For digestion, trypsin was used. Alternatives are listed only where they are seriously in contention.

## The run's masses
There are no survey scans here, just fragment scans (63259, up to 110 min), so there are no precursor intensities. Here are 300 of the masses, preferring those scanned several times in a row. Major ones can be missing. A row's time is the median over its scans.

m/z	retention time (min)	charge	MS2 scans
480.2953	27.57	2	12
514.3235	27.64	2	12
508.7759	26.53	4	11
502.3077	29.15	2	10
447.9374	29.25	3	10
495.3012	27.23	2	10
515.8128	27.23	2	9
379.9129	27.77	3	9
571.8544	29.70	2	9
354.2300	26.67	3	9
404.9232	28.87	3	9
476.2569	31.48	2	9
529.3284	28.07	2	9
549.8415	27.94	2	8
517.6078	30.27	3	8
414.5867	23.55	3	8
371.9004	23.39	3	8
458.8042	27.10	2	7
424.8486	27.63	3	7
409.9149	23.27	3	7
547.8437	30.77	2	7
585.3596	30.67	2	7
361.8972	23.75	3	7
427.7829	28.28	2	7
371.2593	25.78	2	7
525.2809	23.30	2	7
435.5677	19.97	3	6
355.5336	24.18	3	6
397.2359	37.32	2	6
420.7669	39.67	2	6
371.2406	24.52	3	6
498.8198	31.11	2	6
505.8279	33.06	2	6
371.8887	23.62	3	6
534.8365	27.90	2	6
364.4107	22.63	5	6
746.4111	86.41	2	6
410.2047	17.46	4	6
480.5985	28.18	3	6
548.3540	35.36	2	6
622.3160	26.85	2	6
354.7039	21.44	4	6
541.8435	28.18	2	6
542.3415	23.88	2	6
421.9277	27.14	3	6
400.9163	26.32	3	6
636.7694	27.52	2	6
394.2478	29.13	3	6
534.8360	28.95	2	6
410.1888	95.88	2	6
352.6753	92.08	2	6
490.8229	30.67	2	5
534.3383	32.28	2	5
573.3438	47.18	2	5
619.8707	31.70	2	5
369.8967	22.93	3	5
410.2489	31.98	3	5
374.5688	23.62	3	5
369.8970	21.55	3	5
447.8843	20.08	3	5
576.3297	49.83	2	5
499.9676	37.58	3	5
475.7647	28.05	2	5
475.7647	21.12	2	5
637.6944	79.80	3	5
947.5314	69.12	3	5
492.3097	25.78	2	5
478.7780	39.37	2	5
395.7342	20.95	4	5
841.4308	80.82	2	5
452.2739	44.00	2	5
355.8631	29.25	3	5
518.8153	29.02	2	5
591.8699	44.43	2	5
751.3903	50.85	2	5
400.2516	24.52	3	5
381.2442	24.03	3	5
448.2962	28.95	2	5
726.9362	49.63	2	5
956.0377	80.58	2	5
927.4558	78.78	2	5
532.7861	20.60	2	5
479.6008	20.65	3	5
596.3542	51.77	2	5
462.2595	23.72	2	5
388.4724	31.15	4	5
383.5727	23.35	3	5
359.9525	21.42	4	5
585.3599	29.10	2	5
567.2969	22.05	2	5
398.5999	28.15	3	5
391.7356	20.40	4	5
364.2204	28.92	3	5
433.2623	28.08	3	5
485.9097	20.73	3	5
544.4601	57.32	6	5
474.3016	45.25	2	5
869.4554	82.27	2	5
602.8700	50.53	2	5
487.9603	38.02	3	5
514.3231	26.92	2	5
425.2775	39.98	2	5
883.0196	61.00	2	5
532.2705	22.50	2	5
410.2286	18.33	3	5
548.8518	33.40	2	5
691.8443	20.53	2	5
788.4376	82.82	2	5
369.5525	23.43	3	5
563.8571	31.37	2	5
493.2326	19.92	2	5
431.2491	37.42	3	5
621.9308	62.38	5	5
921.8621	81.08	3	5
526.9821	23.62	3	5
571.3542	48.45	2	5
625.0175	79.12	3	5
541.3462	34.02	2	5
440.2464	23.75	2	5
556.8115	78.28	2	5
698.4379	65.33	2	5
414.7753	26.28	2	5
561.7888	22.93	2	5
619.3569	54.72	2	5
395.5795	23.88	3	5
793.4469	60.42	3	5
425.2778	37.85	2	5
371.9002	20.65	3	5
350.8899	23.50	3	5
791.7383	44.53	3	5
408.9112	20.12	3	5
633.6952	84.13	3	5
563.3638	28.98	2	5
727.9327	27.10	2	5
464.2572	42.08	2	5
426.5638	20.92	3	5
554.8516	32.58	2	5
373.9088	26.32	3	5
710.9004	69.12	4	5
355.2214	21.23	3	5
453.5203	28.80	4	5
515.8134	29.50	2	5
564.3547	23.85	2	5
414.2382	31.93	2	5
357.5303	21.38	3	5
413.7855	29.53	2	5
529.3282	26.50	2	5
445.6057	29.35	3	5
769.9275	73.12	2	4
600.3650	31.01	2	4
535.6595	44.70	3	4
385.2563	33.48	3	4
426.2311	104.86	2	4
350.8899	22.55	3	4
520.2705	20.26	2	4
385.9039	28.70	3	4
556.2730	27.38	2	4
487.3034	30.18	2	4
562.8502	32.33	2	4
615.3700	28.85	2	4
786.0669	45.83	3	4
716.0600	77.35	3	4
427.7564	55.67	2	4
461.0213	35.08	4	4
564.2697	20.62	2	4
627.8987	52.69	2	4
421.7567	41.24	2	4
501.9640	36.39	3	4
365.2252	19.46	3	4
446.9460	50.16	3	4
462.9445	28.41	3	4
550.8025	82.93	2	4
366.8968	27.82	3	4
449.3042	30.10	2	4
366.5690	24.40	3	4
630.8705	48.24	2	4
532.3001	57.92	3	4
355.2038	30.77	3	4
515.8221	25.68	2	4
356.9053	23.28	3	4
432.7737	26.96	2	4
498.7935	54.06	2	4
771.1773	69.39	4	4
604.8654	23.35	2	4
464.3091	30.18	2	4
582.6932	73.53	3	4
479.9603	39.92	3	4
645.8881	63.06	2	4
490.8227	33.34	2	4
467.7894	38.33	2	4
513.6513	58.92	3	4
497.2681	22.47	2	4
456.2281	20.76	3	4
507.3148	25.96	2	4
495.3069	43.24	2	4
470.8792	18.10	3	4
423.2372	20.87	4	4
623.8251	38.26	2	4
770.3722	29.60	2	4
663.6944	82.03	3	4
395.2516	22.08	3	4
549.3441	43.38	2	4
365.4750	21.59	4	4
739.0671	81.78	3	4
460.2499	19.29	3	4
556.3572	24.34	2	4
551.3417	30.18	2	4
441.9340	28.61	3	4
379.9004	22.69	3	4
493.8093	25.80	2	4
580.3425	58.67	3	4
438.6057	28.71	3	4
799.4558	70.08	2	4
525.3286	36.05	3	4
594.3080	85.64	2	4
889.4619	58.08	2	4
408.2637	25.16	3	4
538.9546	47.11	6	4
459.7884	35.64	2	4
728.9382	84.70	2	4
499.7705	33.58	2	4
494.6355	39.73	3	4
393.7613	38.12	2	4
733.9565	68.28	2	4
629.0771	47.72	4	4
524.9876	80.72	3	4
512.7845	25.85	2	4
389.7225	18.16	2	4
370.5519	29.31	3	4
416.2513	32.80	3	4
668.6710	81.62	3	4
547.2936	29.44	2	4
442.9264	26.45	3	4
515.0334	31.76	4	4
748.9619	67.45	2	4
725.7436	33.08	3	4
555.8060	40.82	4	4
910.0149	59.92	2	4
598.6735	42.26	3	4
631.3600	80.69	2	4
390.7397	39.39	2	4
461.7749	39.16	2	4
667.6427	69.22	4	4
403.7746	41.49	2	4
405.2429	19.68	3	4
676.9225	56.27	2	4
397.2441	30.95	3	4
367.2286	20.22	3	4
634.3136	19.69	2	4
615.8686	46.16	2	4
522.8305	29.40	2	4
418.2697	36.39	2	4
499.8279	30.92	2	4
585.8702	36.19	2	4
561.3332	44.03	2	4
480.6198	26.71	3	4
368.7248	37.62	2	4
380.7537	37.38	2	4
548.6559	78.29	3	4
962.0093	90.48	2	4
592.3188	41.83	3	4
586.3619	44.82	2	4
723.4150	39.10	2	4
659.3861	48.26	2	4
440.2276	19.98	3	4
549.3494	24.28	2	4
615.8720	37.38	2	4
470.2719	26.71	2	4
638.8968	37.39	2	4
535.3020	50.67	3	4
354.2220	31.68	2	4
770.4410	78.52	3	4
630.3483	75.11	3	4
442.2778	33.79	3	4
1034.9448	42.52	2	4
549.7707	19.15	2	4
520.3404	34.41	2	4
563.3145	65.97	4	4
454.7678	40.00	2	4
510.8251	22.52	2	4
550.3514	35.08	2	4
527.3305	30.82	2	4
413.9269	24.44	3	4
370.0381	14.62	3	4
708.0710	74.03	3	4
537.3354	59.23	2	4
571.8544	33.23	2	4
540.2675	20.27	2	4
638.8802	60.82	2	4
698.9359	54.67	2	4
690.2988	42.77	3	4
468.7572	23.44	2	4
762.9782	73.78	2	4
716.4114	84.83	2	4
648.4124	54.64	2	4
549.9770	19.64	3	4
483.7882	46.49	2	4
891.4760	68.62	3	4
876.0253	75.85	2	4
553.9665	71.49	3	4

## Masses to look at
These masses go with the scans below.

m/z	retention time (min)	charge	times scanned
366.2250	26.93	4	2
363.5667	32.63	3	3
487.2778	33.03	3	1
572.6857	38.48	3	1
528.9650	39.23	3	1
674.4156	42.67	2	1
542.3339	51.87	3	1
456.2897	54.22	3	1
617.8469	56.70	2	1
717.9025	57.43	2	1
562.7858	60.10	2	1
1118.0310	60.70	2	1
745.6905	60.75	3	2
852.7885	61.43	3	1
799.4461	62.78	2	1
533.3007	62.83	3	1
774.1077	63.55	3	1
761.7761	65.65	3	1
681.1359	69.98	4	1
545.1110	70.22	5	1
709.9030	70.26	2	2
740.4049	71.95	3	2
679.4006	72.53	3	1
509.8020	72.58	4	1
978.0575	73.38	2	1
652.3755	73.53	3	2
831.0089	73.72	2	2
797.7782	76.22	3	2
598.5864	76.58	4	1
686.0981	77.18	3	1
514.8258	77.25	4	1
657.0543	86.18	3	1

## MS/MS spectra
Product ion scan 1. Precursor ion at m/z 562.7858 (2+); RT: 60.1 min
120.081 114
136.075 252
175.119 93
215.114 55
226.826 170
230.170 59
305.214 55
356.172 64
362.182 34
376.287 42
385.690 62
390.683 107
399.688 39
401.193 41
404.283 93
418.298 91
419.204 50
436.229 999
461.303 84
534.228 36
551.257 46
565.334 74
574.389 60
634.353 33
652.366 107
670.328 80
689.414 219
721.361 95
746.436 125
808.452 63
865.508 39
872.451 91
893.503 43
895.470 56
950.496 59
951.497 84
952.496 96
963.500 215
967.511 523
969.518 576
Fragment matches: 418.298 b1; 565.334 b2; 652.366 b3; 872.451 b5; 634.353 b3-18; 808.452 b5-64; 136.075 immonium Y; 305.214 cleaved tag
Candidate: [TMTpro]-LM[Oxidation]SYGYA (90%)

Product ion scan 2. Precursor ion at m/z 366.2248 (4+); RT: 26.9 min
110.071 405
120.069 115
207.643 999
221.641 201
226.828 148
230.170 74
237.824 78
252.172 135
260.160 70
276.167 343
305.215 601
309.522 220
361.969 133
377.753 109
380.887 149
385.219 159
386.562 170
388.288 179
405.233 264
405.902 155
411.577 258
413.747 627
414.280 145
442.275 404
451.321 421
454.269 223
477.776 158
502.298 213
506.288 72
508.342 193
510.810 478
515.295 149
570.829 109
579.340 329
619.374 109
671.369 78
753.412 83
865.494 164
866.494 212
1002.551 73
Fragment matches: 451.321 y1; 508.342 y2; 454.269 y5^2+; 510.810 y6^2+; 442.275 b1; 221.641 b1^2+; 237.824 b3^3+; 413.747 b4^2+; 276.167 b4^3+; 477.776 b5^2+; 506.288 b6^2+; 619.374 y3-17; 502.298 y6-17^2+; 405.233 b4-17^2+; 414.280 a1; 361.969 prec-17^4+; 385.219 internal IRD; 110.071 immonium H; 305.215 cleaved tag
Candidate: [TMTpro]-HIRDQGK[TMTpro] (99%)

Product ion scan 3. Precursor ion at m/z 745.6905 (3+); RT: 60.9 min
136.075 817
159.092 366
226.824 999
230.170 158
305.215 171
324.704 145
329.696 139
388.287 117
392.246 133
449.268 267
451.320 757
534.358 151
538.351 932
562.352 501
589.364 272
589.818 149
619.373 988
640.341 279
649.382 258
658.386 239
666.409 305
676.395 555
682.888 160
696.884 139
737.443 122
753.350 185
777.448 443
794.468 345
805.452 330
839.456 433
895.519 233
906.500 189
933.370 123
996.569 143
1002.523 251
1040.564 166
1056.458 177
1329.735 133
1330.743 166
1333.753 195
Fragment matches: 589.364 b3; 676.395 b4; 839.456 b5; 1002.523 b6; 753.350 y7-64; 1056.458 y10-64; 658.386 b4-18; 136.075 immonium Y; 305.215 cleaved tag
Candidate: [TMTpro]-GINSYYLTSDGSTM[Oxidation]SYR (90%)

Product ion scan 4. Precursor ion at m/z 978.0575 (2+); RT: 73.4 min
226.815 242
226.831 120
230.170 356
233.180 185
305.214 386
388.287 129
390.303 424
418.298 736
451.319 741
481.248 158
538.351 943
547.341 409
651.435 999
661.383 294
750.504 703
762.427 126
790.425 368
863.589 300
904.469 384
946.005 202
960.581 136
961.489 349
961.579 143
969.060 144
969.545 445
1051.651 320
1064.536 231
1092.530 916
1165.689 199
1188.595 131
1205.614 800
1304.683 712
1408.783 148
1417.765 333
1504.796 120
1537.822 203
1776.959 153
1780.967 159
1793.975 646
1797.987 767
Fragment matches: 451.319 y1; 538.351 y2; 651.435 y3; 750.504 y4; 863.589 y5; 1051.651 y7; 1165.689 y8; 1408.783 y10; 1537.822 y11; 418.298 b1; 547.341 b2; 661.383 b3; 790.425 b4; 904.469 b5; 961.489 b6; 1092.530 b7; 1205.614 b8; 1304.683 b9; 1417.765 b10; 1504.796 b11; 1188.595 b8-17; 390.303 a1; 762.427 a4; 1064.536 a7; 969.060 prec-18^2+; 969.545 prec-17^2+; 305.214 cleaved tag
Candidate: [TMTpro]-IENENGMIVLSK[TMTpro] (99%)

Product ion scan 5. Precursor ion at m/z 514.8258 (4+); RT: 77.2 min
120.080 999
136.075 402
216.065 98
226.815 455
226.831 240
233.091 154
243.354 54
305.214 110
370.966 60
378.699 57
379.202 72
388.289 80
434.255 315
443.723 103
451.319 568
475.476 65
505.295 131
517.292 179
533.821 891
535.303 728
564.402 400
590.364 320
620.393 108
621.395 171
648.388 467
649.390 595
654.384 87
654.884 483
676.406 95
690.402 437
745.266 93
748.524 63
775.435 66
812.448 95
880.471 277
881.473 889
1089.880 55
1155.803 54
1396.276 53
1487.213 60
Fragment matches: 451.319 y1; 564.402 y2; 748.524 y4; 434.255 b1; 505.295 b2; 533.821 b4^2+; 590.364 b5^2+; 654.884 b6^2+; 690.402 b7^2+; 305.214 cleaved tag
Candidate: [TMTpro]-EAEK[TMTpro]IEAILK[TMTpro] (99%)

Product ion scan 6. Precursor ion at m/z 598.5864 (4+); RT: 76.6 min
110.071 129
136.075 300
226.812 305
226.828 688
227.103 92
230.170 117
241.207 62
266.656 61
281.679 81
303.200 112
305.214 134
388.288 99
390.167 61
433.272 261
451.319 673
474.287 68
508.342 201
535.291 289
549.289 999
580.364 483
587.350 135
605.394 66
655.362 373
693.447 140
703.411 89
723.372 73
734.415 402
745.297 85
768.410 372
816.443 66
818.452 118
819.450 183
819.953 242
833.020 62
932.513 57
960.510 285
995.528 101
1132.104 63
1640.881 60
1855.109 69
Fragment matches: 451.319 y1; 580.364 y2; 693.447 y3; 433.272 b1; 587.350 b3; 734.415 b4; 960.510 b6; 549.289 b7^2+; 655.362 b9^2+; 768.410 b11^2+; 281.679 y2-18^2+; 1640.881 y11-17; 932.513 a6; 227.103 internal PE; 390.167 internal PEY; 110.071 immonium H; 136.075 immonium Y; 305.214 cleaved tag
Candidate: [TMTpro]-QPGFPEHVLPEYLEK[TMTpro] (99%)

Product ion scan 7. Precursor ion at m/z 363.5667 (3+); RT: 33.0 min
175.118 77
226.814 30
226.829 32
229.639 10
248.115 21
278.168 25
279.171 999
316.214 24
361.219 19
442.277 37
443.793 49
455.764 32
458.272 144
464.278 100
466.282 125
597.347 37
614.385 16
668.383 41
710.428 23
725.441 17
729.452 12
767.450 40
Fragment matches: 175.118 y1; 361.219 y3; 458.272 y4; 229.639 y4^2+; 316.214 b3^2+; 597.347 y5-17; 710.428 y6-17
Candidate: [TMTpro]-GIRPSVR (98%)

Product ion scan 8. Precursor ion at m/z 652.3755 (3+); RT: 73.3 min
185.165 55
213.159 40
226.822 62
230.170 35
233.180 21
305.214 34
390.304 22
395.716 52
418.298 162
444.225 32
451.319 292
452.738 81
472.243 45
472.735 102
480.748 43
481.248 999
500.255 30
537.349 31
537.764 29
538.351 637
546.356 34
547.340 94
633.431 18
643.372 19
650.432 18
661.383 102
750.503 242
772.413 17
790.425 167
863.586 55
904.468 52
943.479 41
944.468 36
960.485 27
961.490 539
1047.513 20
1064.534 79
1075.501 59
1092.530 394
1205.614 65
The same neutral mass as scan 4, at another charge and at about the same time. Recurring here: that scan's b5, b6, b7, b8, y1, y2, y4 and y5.
Fragment matches: 451.319 y1; 538.351 y2; 750.503 y4; 863.586 y5; 418.298 b1; 547.340 b2; 661.383 b3; 790.425 b4; 904.468 b5; 961.490 b6; 1092.530 b7; 1205.614 b8; 633.431 y3-18; 643.372 b3-18; 772.413 b4-18; 943.479 b6-18; 944.468 b6-17; 1075.501 b7-17; 390.304 a1; 1064.534 a7; 185.165 internal IV-28; 213.159 internal IV; 305.214 cleaved tag
Candidate: [TMTpro]-IENENGMIVLSK[TMTpro] (99%)

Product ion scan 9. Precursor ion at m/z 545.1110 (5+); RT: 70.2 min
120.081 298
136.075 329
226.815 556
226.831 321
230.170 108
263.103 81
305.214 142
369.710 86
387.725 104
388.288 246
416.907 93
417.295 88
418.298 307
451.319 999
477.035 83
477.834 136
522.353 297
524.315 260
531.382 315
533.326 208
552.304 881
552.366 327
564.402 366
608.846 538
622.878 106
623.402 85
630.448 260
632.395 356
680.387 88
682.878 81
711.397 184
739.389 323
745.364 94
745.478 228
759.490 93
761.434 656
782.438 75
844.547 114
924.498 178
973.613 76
Fragment matches: 451.319 y1; 522.353 y2; 477.834 y3^2+; 387.725 b4^2+; 552.304 b7^2+; 608.846 b8^2+; 120.081 immonium F; 305.214 cleaved tag
Candidate: [TMTpro]-TRPDLSEIFDDSSK[TMTpro]AK[TMTpro] (90%)

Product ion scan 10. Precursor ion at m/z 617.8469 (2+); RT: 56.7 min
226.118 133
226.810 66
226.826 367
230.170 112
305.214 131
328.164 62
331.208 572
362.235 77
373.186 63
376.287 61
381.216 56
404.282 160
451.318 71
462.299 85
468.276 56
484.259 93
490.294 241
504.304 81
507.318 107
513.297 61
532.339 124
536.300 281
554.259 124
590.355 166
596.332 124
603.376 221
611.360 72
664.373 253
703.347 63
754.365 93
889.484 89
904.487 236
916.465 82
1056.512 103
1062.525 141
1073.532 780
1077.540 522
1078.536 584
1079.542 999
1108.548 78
Fragment matches: 331.208 y3; 703.347 y6; 404.282 b1; 532.339 b2; 603.376 b3; 904.487 b5; 376.287 a1; 305.214 cleaved tag
Candidate: [TMTpro]-VQAWDVGR (95%)

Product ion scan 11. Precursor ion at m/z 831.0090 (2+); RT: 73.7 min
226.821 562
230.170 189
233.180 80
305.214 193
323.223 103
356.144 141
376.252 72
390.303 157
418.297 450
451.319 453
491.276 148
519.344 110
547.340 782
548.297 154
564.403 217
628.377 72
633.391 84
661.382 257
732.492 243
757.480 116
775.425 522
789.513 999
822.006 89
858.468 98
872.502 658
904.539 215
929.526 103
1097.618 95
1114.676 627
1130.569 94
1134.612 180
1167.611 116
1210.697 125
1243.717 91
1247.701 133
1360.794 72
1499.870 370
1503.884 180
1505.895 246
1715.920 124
Fragment matches: 451.319 y1; 564.403 y2; 732.492 y4; 789.513 y5; 904.539 y6; 1114.676 y8; 1243.717 y9; 418.297 b1; 547.340 b2; 757.480 b4; 872.502 b5; 929.526 b6; 1097.618 b8; 1210.697 b9; 390.303 a1; 519.344 a2; 822.006 prec-18^2+; 305.214 cleaved tag
Candidate: [TMTpro]-LEPLDGPALK[TMTpro] (65%) or [TMTpro]-LEPLDGPAIK[TMTpro] (35%)
The sequence fits with Ile and with Leu.

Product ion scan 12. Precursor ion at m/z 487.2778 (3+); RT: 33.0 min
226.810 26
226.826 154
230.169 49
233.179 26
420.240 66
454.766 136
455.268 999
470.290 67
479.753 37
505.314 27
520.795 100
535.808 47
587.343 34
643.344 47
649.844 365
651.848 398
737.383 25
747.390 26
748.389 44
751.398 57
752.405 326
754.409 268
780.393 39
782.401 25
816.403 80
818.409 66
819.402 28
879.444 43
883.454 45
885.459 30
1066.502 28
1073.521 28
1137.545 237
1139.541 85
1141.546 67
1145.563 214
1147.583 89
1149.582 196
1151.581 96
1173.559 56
Fragment matches: 520.795 y7^2+; 420.240 b1; 470.290 b3^2+; 535.808 b4^2+
Candidate: [TMTpro]-DK[TMTpro]SMTGGR (90%)

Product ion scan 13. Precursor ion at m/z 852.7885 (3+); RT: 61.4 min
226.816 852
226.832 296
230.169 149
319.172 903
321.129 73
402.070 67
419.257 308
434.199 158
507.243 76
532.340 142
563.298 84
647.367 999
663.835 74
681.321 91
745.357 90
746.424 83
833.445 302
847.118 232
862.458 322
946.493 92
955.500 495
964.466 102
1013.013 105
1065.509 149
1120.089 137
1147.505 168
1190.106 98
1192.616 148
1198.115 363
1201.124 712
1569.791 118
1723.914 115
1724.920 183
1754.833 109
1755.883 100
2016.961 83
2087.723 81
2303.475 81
Fragment matches: 319.172 y3; 434.199 y4; 964.466 y9; 1065.509 y10; 1723.914 y13; 862.458 y13^2+; 955.500 y14^2+; 1013.013 y15^2+; 419.257 b1; 532.340 b2; 647.367 b3; 833.445 b4; 746.424 b7^2+; 847.118 prec-17^3+; 1724.920 y13 isotope
Candidate: [TMTpro]-NIDWPK[TMTpro]ETSTQTIDSGR (99%)

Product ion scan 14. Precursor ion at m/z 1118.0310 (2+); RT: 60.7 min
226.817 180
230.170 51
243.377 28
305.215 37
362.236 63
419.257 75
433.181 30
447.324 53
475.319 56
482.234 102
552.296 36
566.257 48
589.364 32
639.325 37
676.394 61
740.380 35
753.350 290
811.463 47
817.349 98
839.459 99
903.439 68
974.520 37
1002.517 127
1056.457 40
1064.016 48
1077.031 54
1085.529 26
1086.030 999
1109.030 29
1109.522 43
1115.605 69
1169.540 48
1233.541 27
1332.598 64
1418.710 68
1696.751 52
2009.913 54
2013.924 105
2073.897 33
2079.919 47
Same neutral mass as scan 3, at another charge and at about the same time. The peaks in common include scan 3's b3, b4, b5 and b6.
Fragment matches: 817.349 y7; 1233.541 y11; 362.236 b1; 475.319 b2; 589.364 b3; 676.394 b4; 839.459 b5; 1002.517 b6; 1115.605 b7; 1418.710 b10; 753.350 y7-64; 1056.457 y10-64; 1169.540 y11-64; 1332.598 y12-64; 1696.751 y15-64; 447.324 a2; 811.463 a5; 974.520 a6; 1086.030 prec-64^2+; 1109.030 prec-18^2+; 1109.522 prec-17^2+; 305.215 cleaved tag
Candidate: [TMTpro]-GINSYYLTSDGSTM[Oxidation]SYR (99%)

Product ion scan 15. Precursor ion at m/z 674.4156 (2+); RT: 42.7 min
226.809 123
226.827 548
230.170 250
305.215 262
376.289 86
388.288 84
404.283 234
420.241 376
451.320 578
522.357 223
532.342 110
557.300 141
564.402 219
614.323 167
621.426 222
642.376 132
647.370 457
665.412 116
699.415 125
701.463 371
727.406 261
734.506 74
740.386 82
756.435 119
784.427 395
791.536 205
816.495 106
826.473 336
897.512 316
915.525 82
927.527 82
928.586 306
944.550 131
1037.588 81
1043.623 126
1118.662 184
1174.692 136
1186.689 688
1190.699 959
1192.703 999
Fragment matches: 451.320 y1; 522.357 y2; 621.426 y3; 734.506 y4; 791.536 y5; 928.586 y6; 420.241 b1; 557.300 b2; 614.323 b3; 727.406 b4; 826.473 b5; 897.512 b6; 699.415 a4; 665.412 prec-18^2+; 305.215 cleaved tag
Candidate: [TMTpro]-DHGLVAK[TMTpro] (99%)

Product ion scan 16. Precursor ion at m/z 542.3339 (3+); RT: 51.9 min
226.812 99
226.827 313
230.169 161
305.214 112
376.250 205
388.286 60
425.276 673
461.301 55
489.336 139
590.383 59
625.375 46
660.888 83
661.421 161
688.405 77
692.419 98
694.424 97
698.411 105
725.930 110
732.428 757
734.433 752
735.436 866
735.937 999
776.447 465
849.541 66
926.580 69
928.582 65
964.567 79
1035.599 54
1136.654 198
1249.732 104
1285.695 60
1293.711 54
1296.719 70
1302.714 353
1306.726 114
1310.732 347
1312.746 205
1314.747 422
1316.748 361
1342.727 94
Fragment matches: 849.541 y4; 425.276 y4^2+; 964.567 y5; 1035.599 y6; 1136.654 y7; 1249.732 y8; 625.375 y8^2+; 376.250 b1; 489.336 b2; 590.383 b3; 661.421 b4; 776.447 b5; 725.930 b8^2+; 305.214 cleaved tag
Candidate: [TMTpro]-AITADIK[TMTpro]ER (99%)

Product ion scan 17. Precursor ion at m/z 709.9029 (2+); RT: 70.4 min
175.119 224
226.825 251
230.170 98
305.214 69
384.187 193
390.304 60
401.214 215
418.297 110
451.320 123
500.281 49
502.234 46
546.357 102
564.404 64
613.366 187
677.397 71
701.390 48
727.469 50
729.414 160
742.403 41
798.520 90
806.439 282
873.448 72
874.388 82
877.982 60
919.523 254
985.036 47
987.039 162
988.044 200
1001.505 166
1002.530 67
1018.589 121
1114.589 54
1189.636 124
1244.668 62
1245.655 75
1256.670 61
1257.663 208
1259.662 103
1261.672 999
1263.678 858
Fragment matches: 175.119 y1; 401.214 y3; 500.281 y4; 613.366 y5; 742.403 y6; 873.448 y7; 1001.505 y8; 418.297 b1; 546.357 b2; 677.397 b3; 806.439 b4; 919.523 b5; 1018.589 b6; 384.187 y3-17; 390.304 a1; 701.390 prec-17^2+; 502.234 internal QMEL; 305.214 cleaved tag
Candidate: [TMTpro]-LQMELVPER (99%)

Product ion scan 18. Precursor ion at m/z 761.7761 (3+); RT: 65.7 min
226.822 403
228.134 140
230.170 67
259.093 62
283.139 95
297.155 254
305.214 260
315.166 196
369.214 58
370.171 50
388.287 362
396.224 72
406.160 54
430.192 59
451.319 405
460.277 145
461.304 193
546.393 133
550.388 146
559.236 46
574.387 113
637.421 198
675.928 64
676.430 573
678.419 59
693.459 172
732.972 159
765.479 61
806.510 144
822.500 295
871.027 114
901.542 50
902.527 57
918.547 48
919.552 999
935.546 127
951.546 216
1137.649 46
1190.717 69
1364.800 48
Fragment matches: 451.319 y1; 550.388 y2; 637.421 y3; 765.479 y4; 822.500 y5; 919.552 y6; 460.277 y6^2+; 676.430 y7^2+; 732.972 y8^2+; 806.510 y9^2+; 871.027 y10^2+; 935.546 y11^2+; 228.134 b2; 315.166 b3; 901.542 y6-18; 902.527 y6-17; 297.155 b3-18; 396.224 b4-18; 259.093 internal EE; 283.139 internal PGQ; 370.171 internal PGQS; 406.160 internal EEF; 430.192 internal NSVE; 546.393 internal IK[TMTpro]; 693.459 internal FIK[TMTpro]; 305.214 cleaved tag
Candidate: INSVEEFIK[TMTpro]PGQSVK[TMTpro] (99%)

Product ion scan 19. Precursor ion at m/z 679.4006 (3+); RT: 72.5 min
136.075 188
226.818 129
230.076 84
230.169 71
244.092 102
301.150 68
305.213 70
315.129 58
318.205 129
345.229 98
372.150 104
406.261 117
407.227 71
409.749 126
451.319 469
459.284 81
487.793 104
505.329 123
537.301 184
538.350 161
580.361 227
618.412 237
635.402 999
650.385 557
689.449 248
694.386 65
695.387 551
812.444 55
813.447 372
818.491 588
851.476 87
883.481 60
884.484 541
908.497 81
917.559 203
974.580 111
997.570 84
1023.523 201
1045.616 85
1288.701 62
Fragment matches: 451.319 y1; 538.350 y2; 635.402 y3; 318.205 y3^2+; 406.261 b1; 505.329 b2; 618.412 b3; 689.449 b4; 818.491 b5; 917.559 b6; 974.580 b7; 1045.616 b8; 1288.701 b10; 244.092 internal QD; 315.129 internal AQD; 372.150 internal GAQD; 305.213 cleaved tag
Candidate: [TMTpro]-TVLAEVGAQDIPSK[TMTpro] (99%)

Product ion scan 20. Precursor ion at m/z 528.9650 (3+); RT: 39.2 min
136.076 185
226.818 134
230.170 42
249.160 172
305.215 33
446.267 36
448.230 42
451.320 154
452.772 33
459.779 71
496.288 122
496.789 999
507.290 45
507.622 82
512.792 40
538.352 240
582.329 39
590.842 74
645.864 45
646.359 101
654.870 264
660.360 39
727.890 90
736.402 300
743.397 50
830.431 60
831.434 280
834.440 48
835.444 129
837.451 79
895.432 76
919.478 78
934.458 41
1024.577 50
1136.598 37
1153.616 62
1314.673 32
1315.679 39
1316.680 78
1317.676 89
Fragment matches: 451.320 y1; 538.352 y2; 1024.577 y7; 512.792 y7^2+; 590.842 y8^2+; 654.870 y9^2+; 736.402 y10^2+; 919.478 b8; 582.329 y8-17^2+; 645.864 y9-18^2+; 646.359 y9-17^2+; 727.890 y10-17^2+; 249.160 a2; 448.230 internal YQR; 136.076 immonium Y; 305.215 cleaved tag
Candidate: IYQRPFGGQSK[TMTpro] (99%)

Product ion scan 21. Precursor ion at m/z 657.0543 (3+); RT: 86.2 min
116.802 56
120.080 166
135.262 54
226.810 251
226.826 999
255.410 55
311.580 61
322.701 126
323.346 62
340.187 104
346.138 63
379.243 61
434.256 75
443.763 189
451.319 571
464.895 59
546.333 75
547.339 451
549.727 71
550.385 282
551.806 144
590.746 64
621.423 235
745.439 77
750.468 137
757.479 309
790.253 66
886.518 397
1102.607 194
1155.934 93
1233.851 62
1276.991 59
Fragment matches: 451.319 y1; 550.385 y2; 621.423 y3; 750.468 y4; 434.256 b1; 547.339 b2; 757.479 b4; 886.518 b5; 1102.607 b7-18; 340.187 internal PLE; 120.080 immonium F
Candidate: [TMTpro]-ELPLEFSVEAVK[TMTpro] (99%)

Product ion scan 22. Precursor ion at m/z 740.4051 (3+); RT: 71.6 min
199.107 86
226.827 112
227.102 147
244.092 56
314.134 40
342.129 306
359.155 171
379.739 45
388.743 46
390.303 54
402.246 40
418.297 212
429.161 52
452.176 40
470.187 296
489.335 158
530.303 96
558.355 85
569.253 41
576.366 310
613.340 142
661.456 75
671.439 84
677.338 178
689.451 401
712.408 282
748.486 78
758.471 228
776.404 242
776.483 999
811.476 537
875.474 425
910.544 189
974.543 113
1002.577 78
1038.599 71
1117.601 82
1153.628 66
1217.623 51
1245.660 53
Fragment matches: 402.246 y3; 530.303 y4; 677.338 y5; 776.404 y6; 875.474 y7; 974.543 y8; 1217.623 y10; 418.297 b1; 489.335 b2; 576.366 b3; 689.451 b4; 776.483 b5; 1002.577 b7; 1117.601 b8; 1245.660 b9; 613.340 y5-64; 712.408 y6-64; 811.476 y7-64; 910.544 y8-64; 1038.599 y9-64; 1153.628 y10-64; 558.355 b3-18; 671.439 b4-18; 758.471 b5-18; 390.303 a1; 661.456 a4; 748.486 a5; 199.107 internal PE-28; 227.102 internal PE; 244.092 internal DQ; 314.134 internal SPE; 342.129 internal PED; 429.161 internal SPED; 470.187 internal PEDQ; 569.253 internal PEDQV
Candidate: [TMTpro]-IASLSPEDQVVVM[Oxidation]QNLR (99%)

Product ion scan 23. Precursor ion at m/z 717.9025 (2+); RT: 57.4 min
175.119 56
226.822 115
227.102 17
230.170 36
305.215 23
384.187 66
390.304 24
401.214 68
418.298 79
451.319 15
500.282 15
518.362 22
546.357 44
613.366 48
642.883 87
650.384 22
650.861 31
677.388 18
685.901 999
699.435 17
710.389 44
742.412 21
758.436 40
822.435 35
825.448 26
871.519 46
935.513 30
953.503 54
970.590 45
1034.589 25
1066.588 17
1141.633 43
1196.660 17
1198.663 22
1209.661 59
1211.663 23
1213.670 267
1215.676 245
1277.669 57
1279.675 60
Against scan 17, this peptide measures about 16.00 Da heavier. The peaks in common include that scan's b1, b2, y1, y3, y4, y5 and y6. Shifted by that mass: scan 17's b4 to 822.435, b5 to 935.513, b6 to 1034.589.
Fragment matches: 175.119 y1; 401.214 y3; 500.282 y4; 613.366 y5; 742.412 y6; 418.298 b1; 546.357 b2; 822.435 b4; 935.513 b5; 1034.589 b6; 384.187 y3-17; 825.448 y7-64; 953.503 y8-64; 758.436 b4-64; 871.519 b5-64; 970.590 b6-64; 390.304 a1; 518.362 a2; 685.901 prec-64^2+; 305.215 cleaved tag
Candidate: [TMTpro]-LQM[Oxidation]ELVPER (99%)

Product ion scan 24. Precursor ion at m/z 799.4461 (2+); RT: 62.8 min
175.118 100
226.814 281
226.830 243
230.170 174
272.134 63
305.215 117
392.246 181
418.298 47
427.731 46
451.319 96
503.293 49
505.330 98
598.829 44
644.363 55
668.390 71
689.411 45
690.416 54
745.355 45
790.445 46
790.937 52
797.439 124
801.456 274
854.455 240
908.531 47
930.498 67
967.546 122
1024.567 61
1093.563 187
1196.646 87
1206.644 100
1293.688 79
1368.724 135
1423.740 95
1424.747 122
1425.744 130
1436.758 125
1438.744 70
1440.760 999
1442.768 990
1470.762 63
Fragment matches: 175.118 y1; 503.293 y4; 801.456 y7; 930.498 y8; 1093.563 y9; 1206.644 y10; 392.246 b1; 505.330 b2; 668.390 b3; 797.439 b4; 854.455 b5; 967.546 b6; 1196.646 b8; 272.134 y2-17; 790.445 prec-18^2+; 790.937 prec-17^2+; 305.215 cleaved tag
Candidate: [TMTpro]-SIYEGIQTINR (99%)

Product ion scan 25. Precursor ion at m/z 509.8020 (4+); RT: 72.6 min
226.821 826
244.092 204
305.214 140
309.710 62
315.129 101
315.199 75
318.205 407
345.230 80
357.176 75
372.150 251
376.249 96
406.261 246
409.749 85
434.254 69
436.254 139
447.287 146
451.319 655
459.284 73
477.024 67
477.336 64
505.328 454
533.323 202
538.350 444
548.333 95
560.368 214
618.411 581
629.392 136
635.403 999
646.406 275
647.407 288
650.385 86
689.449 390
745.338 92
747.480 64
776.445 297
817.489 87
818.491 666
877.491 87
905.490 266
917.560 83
Same neutral mass as scan 19, at another charge and at about the same time. The peaks in common include scan 19's b3, b4, b5, b6, y1, y2, y3 and y3^2+.
Fragment matches: 451.319 y1; 538.350 y2; 635.403 y3; 318.205 y3^2+; 406.261 b1; 505.328 b2; 618.411 b3; 689.449 b4; 818.491 b5; 917.560 b6; 477.336 a2; 244.092 internal QD; 315.129 internal AQD; 357.176 internal QDI; 372.150 internal GAQD; 305.214 cleaved tag
Candidate: [TMTpro]-TVLAEVGAQDIPSK[TMTpro] (99%)

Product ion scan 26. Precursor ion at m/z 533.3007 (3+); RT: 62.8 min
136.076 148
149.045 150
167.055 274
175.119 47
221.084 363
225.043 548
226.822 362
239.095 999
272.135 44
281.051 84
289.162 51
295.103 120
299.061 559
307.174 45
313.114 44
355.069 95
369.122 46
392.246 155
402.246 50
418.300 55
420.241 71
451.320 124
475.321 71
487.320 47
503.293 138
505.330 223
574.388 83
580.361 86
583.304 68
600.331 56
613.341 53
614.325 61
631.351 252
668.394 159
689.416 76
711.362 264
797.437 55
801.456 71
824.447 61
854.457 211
The same neutral mass as scan 24, at another charge and at about the same time. Recurring here: scan 24's b1, b2, b3, b4, b5, y1, y4 and y7.
Fragment matches: 175.119 y1; 289.162 y2; 402.246 y3; 503.293 y4; 631.351 y5; 801.456 y7; 392.246 b1; 505.330 b2; 668.394 b3; 797.437 b4; 854.457 b5; 272.135 y2-17; 613.341 y5-18; 614.325 y5-17; 307.174 y5-18^2+; 487.320 b2-18; 136.076 immonium Y
Candidate: [TMTpro]-SIYEGIQTINR (99%)

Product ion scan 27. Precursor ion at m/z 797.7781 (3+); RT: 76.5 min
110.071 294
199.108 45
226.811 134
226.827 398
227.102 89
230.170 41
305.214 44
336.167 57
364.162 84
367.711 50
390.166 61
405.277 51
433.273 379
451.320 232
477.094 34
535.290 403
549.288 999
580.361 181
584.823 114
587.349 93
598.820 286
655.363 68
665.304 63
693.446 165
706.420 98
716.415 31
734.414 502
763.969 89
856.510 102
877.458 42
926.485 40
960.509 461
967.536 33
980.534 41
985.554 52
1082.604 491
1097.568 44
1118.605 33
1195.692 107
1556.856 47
The same neutral mass as scan 6, at another charge and at about the same time. The peaks in common include that scan's b3, b4, b6, b7^2+, b9^2+, y1, y2 and y3.
Fragment matches: 451.320 y1; 580.361 y2; 693.446 y3; 856.510 y4; 985.554 y5; 1082.604 y6; 1195.692 y7; 716.415 y9^2+; 433.273 b1; 587.349 b3; 734.414 b4; 960.509 b6; 1097.568 b7; 549.288 b7^2+; 598.820 b8^2+; 655.363 b9^2+; 967.536 y5-18; 405.277 a1; 706.420 a4; 199.108 internal PE-28; 227.102 internal PE; 364.162 internal PEH; 390.166 internal PEY; 665.304 internal PGFPEH; 110.071 immonium H; 305.214 cleaved tag
Candidate: [TMTpro]-QPGFPEHVLPEYLEK[TMTpro] (99%)

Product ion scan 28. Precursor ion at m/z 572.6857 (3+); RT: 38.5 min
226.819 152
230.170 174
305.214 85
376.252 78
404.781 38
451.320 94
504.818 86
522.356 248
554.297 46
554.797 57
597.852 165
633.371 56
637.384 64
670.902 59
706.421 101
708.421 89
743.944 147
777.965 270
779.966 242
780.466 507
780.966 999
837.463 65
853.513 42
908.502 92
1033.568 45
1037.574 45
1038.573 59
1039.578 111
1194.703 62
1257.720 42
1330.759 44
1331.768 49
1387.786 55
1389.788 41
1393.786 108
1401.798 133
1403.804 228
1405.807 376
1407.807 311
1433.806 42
Fragment matches: 451.320 y1; 522.356 y2; 637.384 y3; 708.421 y4; 837.463 y5; 908.502 y6; 670.902 y7^2+; 376.252 b1; 404.781 b2^2+; 504.818 b4^2+; 1194.703 b6; 597.852 b6^2+; 633.371 b7^2+; 305.214 cleaved tag
Candidate: [TMTpro]-AK[TMTpro]AEADAK[TMTpro] (99%)

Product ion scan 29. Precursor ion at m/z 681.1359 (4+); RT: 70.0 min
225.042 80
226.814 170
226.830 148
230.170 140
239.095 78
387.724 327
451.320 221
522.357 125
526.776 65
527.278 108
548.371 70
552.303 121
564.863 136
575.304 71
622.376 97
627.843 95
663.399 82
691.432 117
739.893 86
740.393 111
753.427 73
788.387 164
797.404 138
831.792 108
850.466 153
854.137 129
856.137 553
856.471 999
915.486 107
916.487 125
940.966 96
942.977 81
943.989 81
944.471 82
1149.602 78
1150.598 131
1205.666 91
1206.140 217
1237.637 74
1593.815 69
The same neutral mass as scan 9, at another charge and at about the same time. Recurring here: scan 9's b4^2+, b7^2+, y1 and y2.
Fragment matches: 451.320 y1; 522.357 y2; 564.863 y5^2+; 622.376 y6^2+; 753.427 y8^2+; 387.724 b4^2+; 552.303 b7^2+; 739.893 b10^2+; 1593.815 b11; 797.404 b11^2+; 740.393 b10^2+ isotope
Candidate: [TMTpro]-TRPDLSEIFDDSSK[TMTpro]AK[TMTpro] (90%)

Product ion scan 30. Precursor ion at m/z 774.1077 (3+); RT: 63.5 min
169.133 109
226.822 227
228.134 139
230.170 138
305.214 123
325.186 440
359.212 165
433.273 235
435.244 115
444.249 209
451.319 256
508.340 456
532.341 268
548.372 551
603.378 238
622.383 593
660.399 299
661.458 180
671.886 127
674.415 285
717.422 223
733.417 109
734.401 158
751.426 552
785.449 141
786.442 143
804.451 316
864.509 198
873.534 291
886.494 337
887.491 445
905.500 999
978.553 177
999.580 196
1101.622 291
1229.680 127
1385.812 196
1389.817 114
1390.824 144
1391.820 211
Fragment matches: 451.319 y1; 508.340 y2; 622.383 y3; 751.426 y4; 864.509 y5; 978.553 y6; 433.273 b1; 532.341 b2; 660.399 b3; 717.422 b4; 804.451 b5; 905.500 b6; 1101.622 b8; 1229.680 b9; 733.417 y4-18; 734.401 y4-17; 786.442 b5-18; 887.491 b6-18; 228.134 internal VQ; 325.186 internal PVQ; 305.214 cleaved tag
Candidate: [TMTpro]-QVQGSTPVQLNLENGK[TMTpro] (99%)
Apparently also in the isolation window: [TMTpro]-GLQAPDIPK[TMTpro] [z=2] - 548.372 y2; 603.378 b3; 661.458 y3; 674.415 b4; 873.534 y5; 886.494 b6; 999.580 b7

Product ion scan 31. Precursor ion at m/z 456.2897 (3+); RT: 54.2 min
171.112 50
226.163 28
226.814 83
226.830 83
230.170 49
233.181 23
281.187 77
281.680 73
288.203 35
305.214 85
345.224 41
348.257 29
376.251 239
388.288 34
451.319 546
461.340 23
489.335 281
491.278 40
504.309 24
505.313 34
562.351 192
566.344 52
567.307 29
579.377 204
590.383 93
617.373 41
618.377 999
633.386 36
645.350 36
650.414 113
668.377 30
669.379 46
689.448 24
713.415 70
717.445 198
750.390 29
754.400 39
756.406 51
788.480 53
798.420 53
Fragment matches: 451.319 y1; 226.163 y1^2+; 579.377 y2; 650.414 y3; 376.251 b1; 489.335 b2; 618.377 b3; 717.445 b4; 788.480 b5; 562.351 y2-17; 281.680 y2-17^2+; 633.386 y3-17; 348.257 a1; 461.340 a2; 590.383 a3; 689.448 a4; 171.112 internal VA; 305.214 cleaved tag
Candidate: [TMTpro]-ALEVAQK[TMTpro] (98%)

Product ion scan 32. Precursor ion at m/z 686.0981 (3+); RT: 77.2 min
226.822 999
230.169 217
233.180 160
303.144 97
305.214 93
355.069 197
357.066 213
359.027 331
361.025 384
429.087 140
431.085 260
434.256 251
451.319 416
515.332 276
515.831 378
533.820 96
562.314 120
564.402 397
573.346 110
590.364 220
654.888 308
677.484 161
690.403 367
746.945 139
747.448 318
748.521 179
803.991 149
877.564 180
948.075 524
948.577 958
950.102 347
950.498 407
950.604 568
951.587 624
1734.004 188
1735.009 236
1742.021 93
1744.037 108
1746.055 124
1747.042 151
The same neutral mass as scan 5, in a different charge state and at about the same time. Shared peaks include that scan's b1, b4^2+, b5^2+, b6^2+, b7^2+, y1, y2 and y4.
Fragment matches: 451.319 y1; 564.402 y2; 677.484 y3; 748.521 y4; 877.564 y5; 434.256 b1; 533.820 b4^2+; 590.364 b5^2+; 654.888 b6^2+; 690.403 b7^2+; 746.945 b8^2+; 305.214 cleaved tag
Candidate: [TMTpro]-EAEK[TMTpro]IEAILK[TMTpro] (99%)

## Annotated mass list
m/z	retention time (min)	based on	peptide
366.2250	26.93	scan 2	[TMTpro]-HIRDQGK[TMTpro]
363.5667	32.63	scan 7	[TMTpro]-GIRPSVR
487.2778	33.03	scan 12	[TMTpro]-DK[TMTpro]SMTGGR
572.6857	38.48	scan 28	[TMTpro]-AK[TMTpro]AEADAK[TMTpro]
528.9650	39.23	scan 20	IYQRPFGGQSK[TMTpro]
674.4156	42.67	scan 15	[TMTpro]-DHGLVAK[TMTpro]
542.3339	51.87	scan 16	[TMTpro]-AITADIK[TMTpro]ER
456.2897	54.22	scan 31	[TMTpro]-ALEVAQK[TMTpro]
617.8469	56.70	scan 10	[TMTpro]-VQAWDVGR
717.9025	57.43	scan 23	[TMTpro]-LQM[Oxidation]ELVPER
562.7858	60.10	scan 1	[TMTpro]-LM[Oxidation]SYGYA
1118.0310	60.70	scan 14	[TMTpro]-GINSYYLTSDGSTM[Oxidation]SYR
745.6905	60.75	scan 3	[TMTpro]-GINSYYLTSDGSTM[Oxidation]SYR
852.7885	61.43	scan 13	[TMTpro]-NIDWPK[TMTpro]ETSTQTIDSGR
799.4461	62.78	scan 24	[TMTpro]-SIYEGIQTINR
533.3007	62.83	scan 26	[TMTpro]-SIYEGIQTINR
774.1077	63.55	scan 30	[TMTpro]-QVQGSTPVQLNLENGK[TMTpro]
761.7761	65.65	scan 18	INSVEEFIK[TMTpro]PGQSVK[TMTpro]
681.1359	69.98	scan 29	[TMTpro]-TRPDLSEIFDDSSK[TMTpro]AK[TMTpro]
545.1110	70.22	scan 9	[TMTpro]-TRPDLSEIFDDSSK[TMTpro]AK[TMTpro]
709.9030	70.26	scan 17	[TMTpro]-LQMELVPER
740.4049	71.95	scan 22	[TMTpro]-IASLSPEDQVVVM[Oxidation]QNLR
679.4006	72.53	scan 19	[TMTpro]-TVLAEVGAQDIPSK[TMTpro]
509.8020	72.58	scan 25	[TMTpro]-TVLAEVGAQDIPSK[TMTpro]
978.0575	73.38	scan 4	[TMTpro]-IENENGMIVLSK[TMTpro]
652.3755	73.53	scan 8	[TMTpro]-IENENGMIVLSK[TMTpro]
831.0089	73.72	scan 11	[TMTpro]-LEPLDGPALK[TMTpro] (I or L uncertain)
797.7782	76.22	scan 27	[TMTpro]-QPGFPEHVLPEYLEK[TMTpro]
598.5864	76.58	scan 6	[TMTpro]-QPGFPEHVLPEYLEK[TMTpro]
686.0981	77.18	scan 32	[TMTpro]-EAEK[TMTpro]IEAILK[TMTpro]
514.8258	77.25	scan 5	[TMTpro]-EAEK[TMTpro]IEAILK[TMTpro]
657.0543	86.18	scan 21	[TMTpro]-ELPLEFSVEAVK[TMTpro]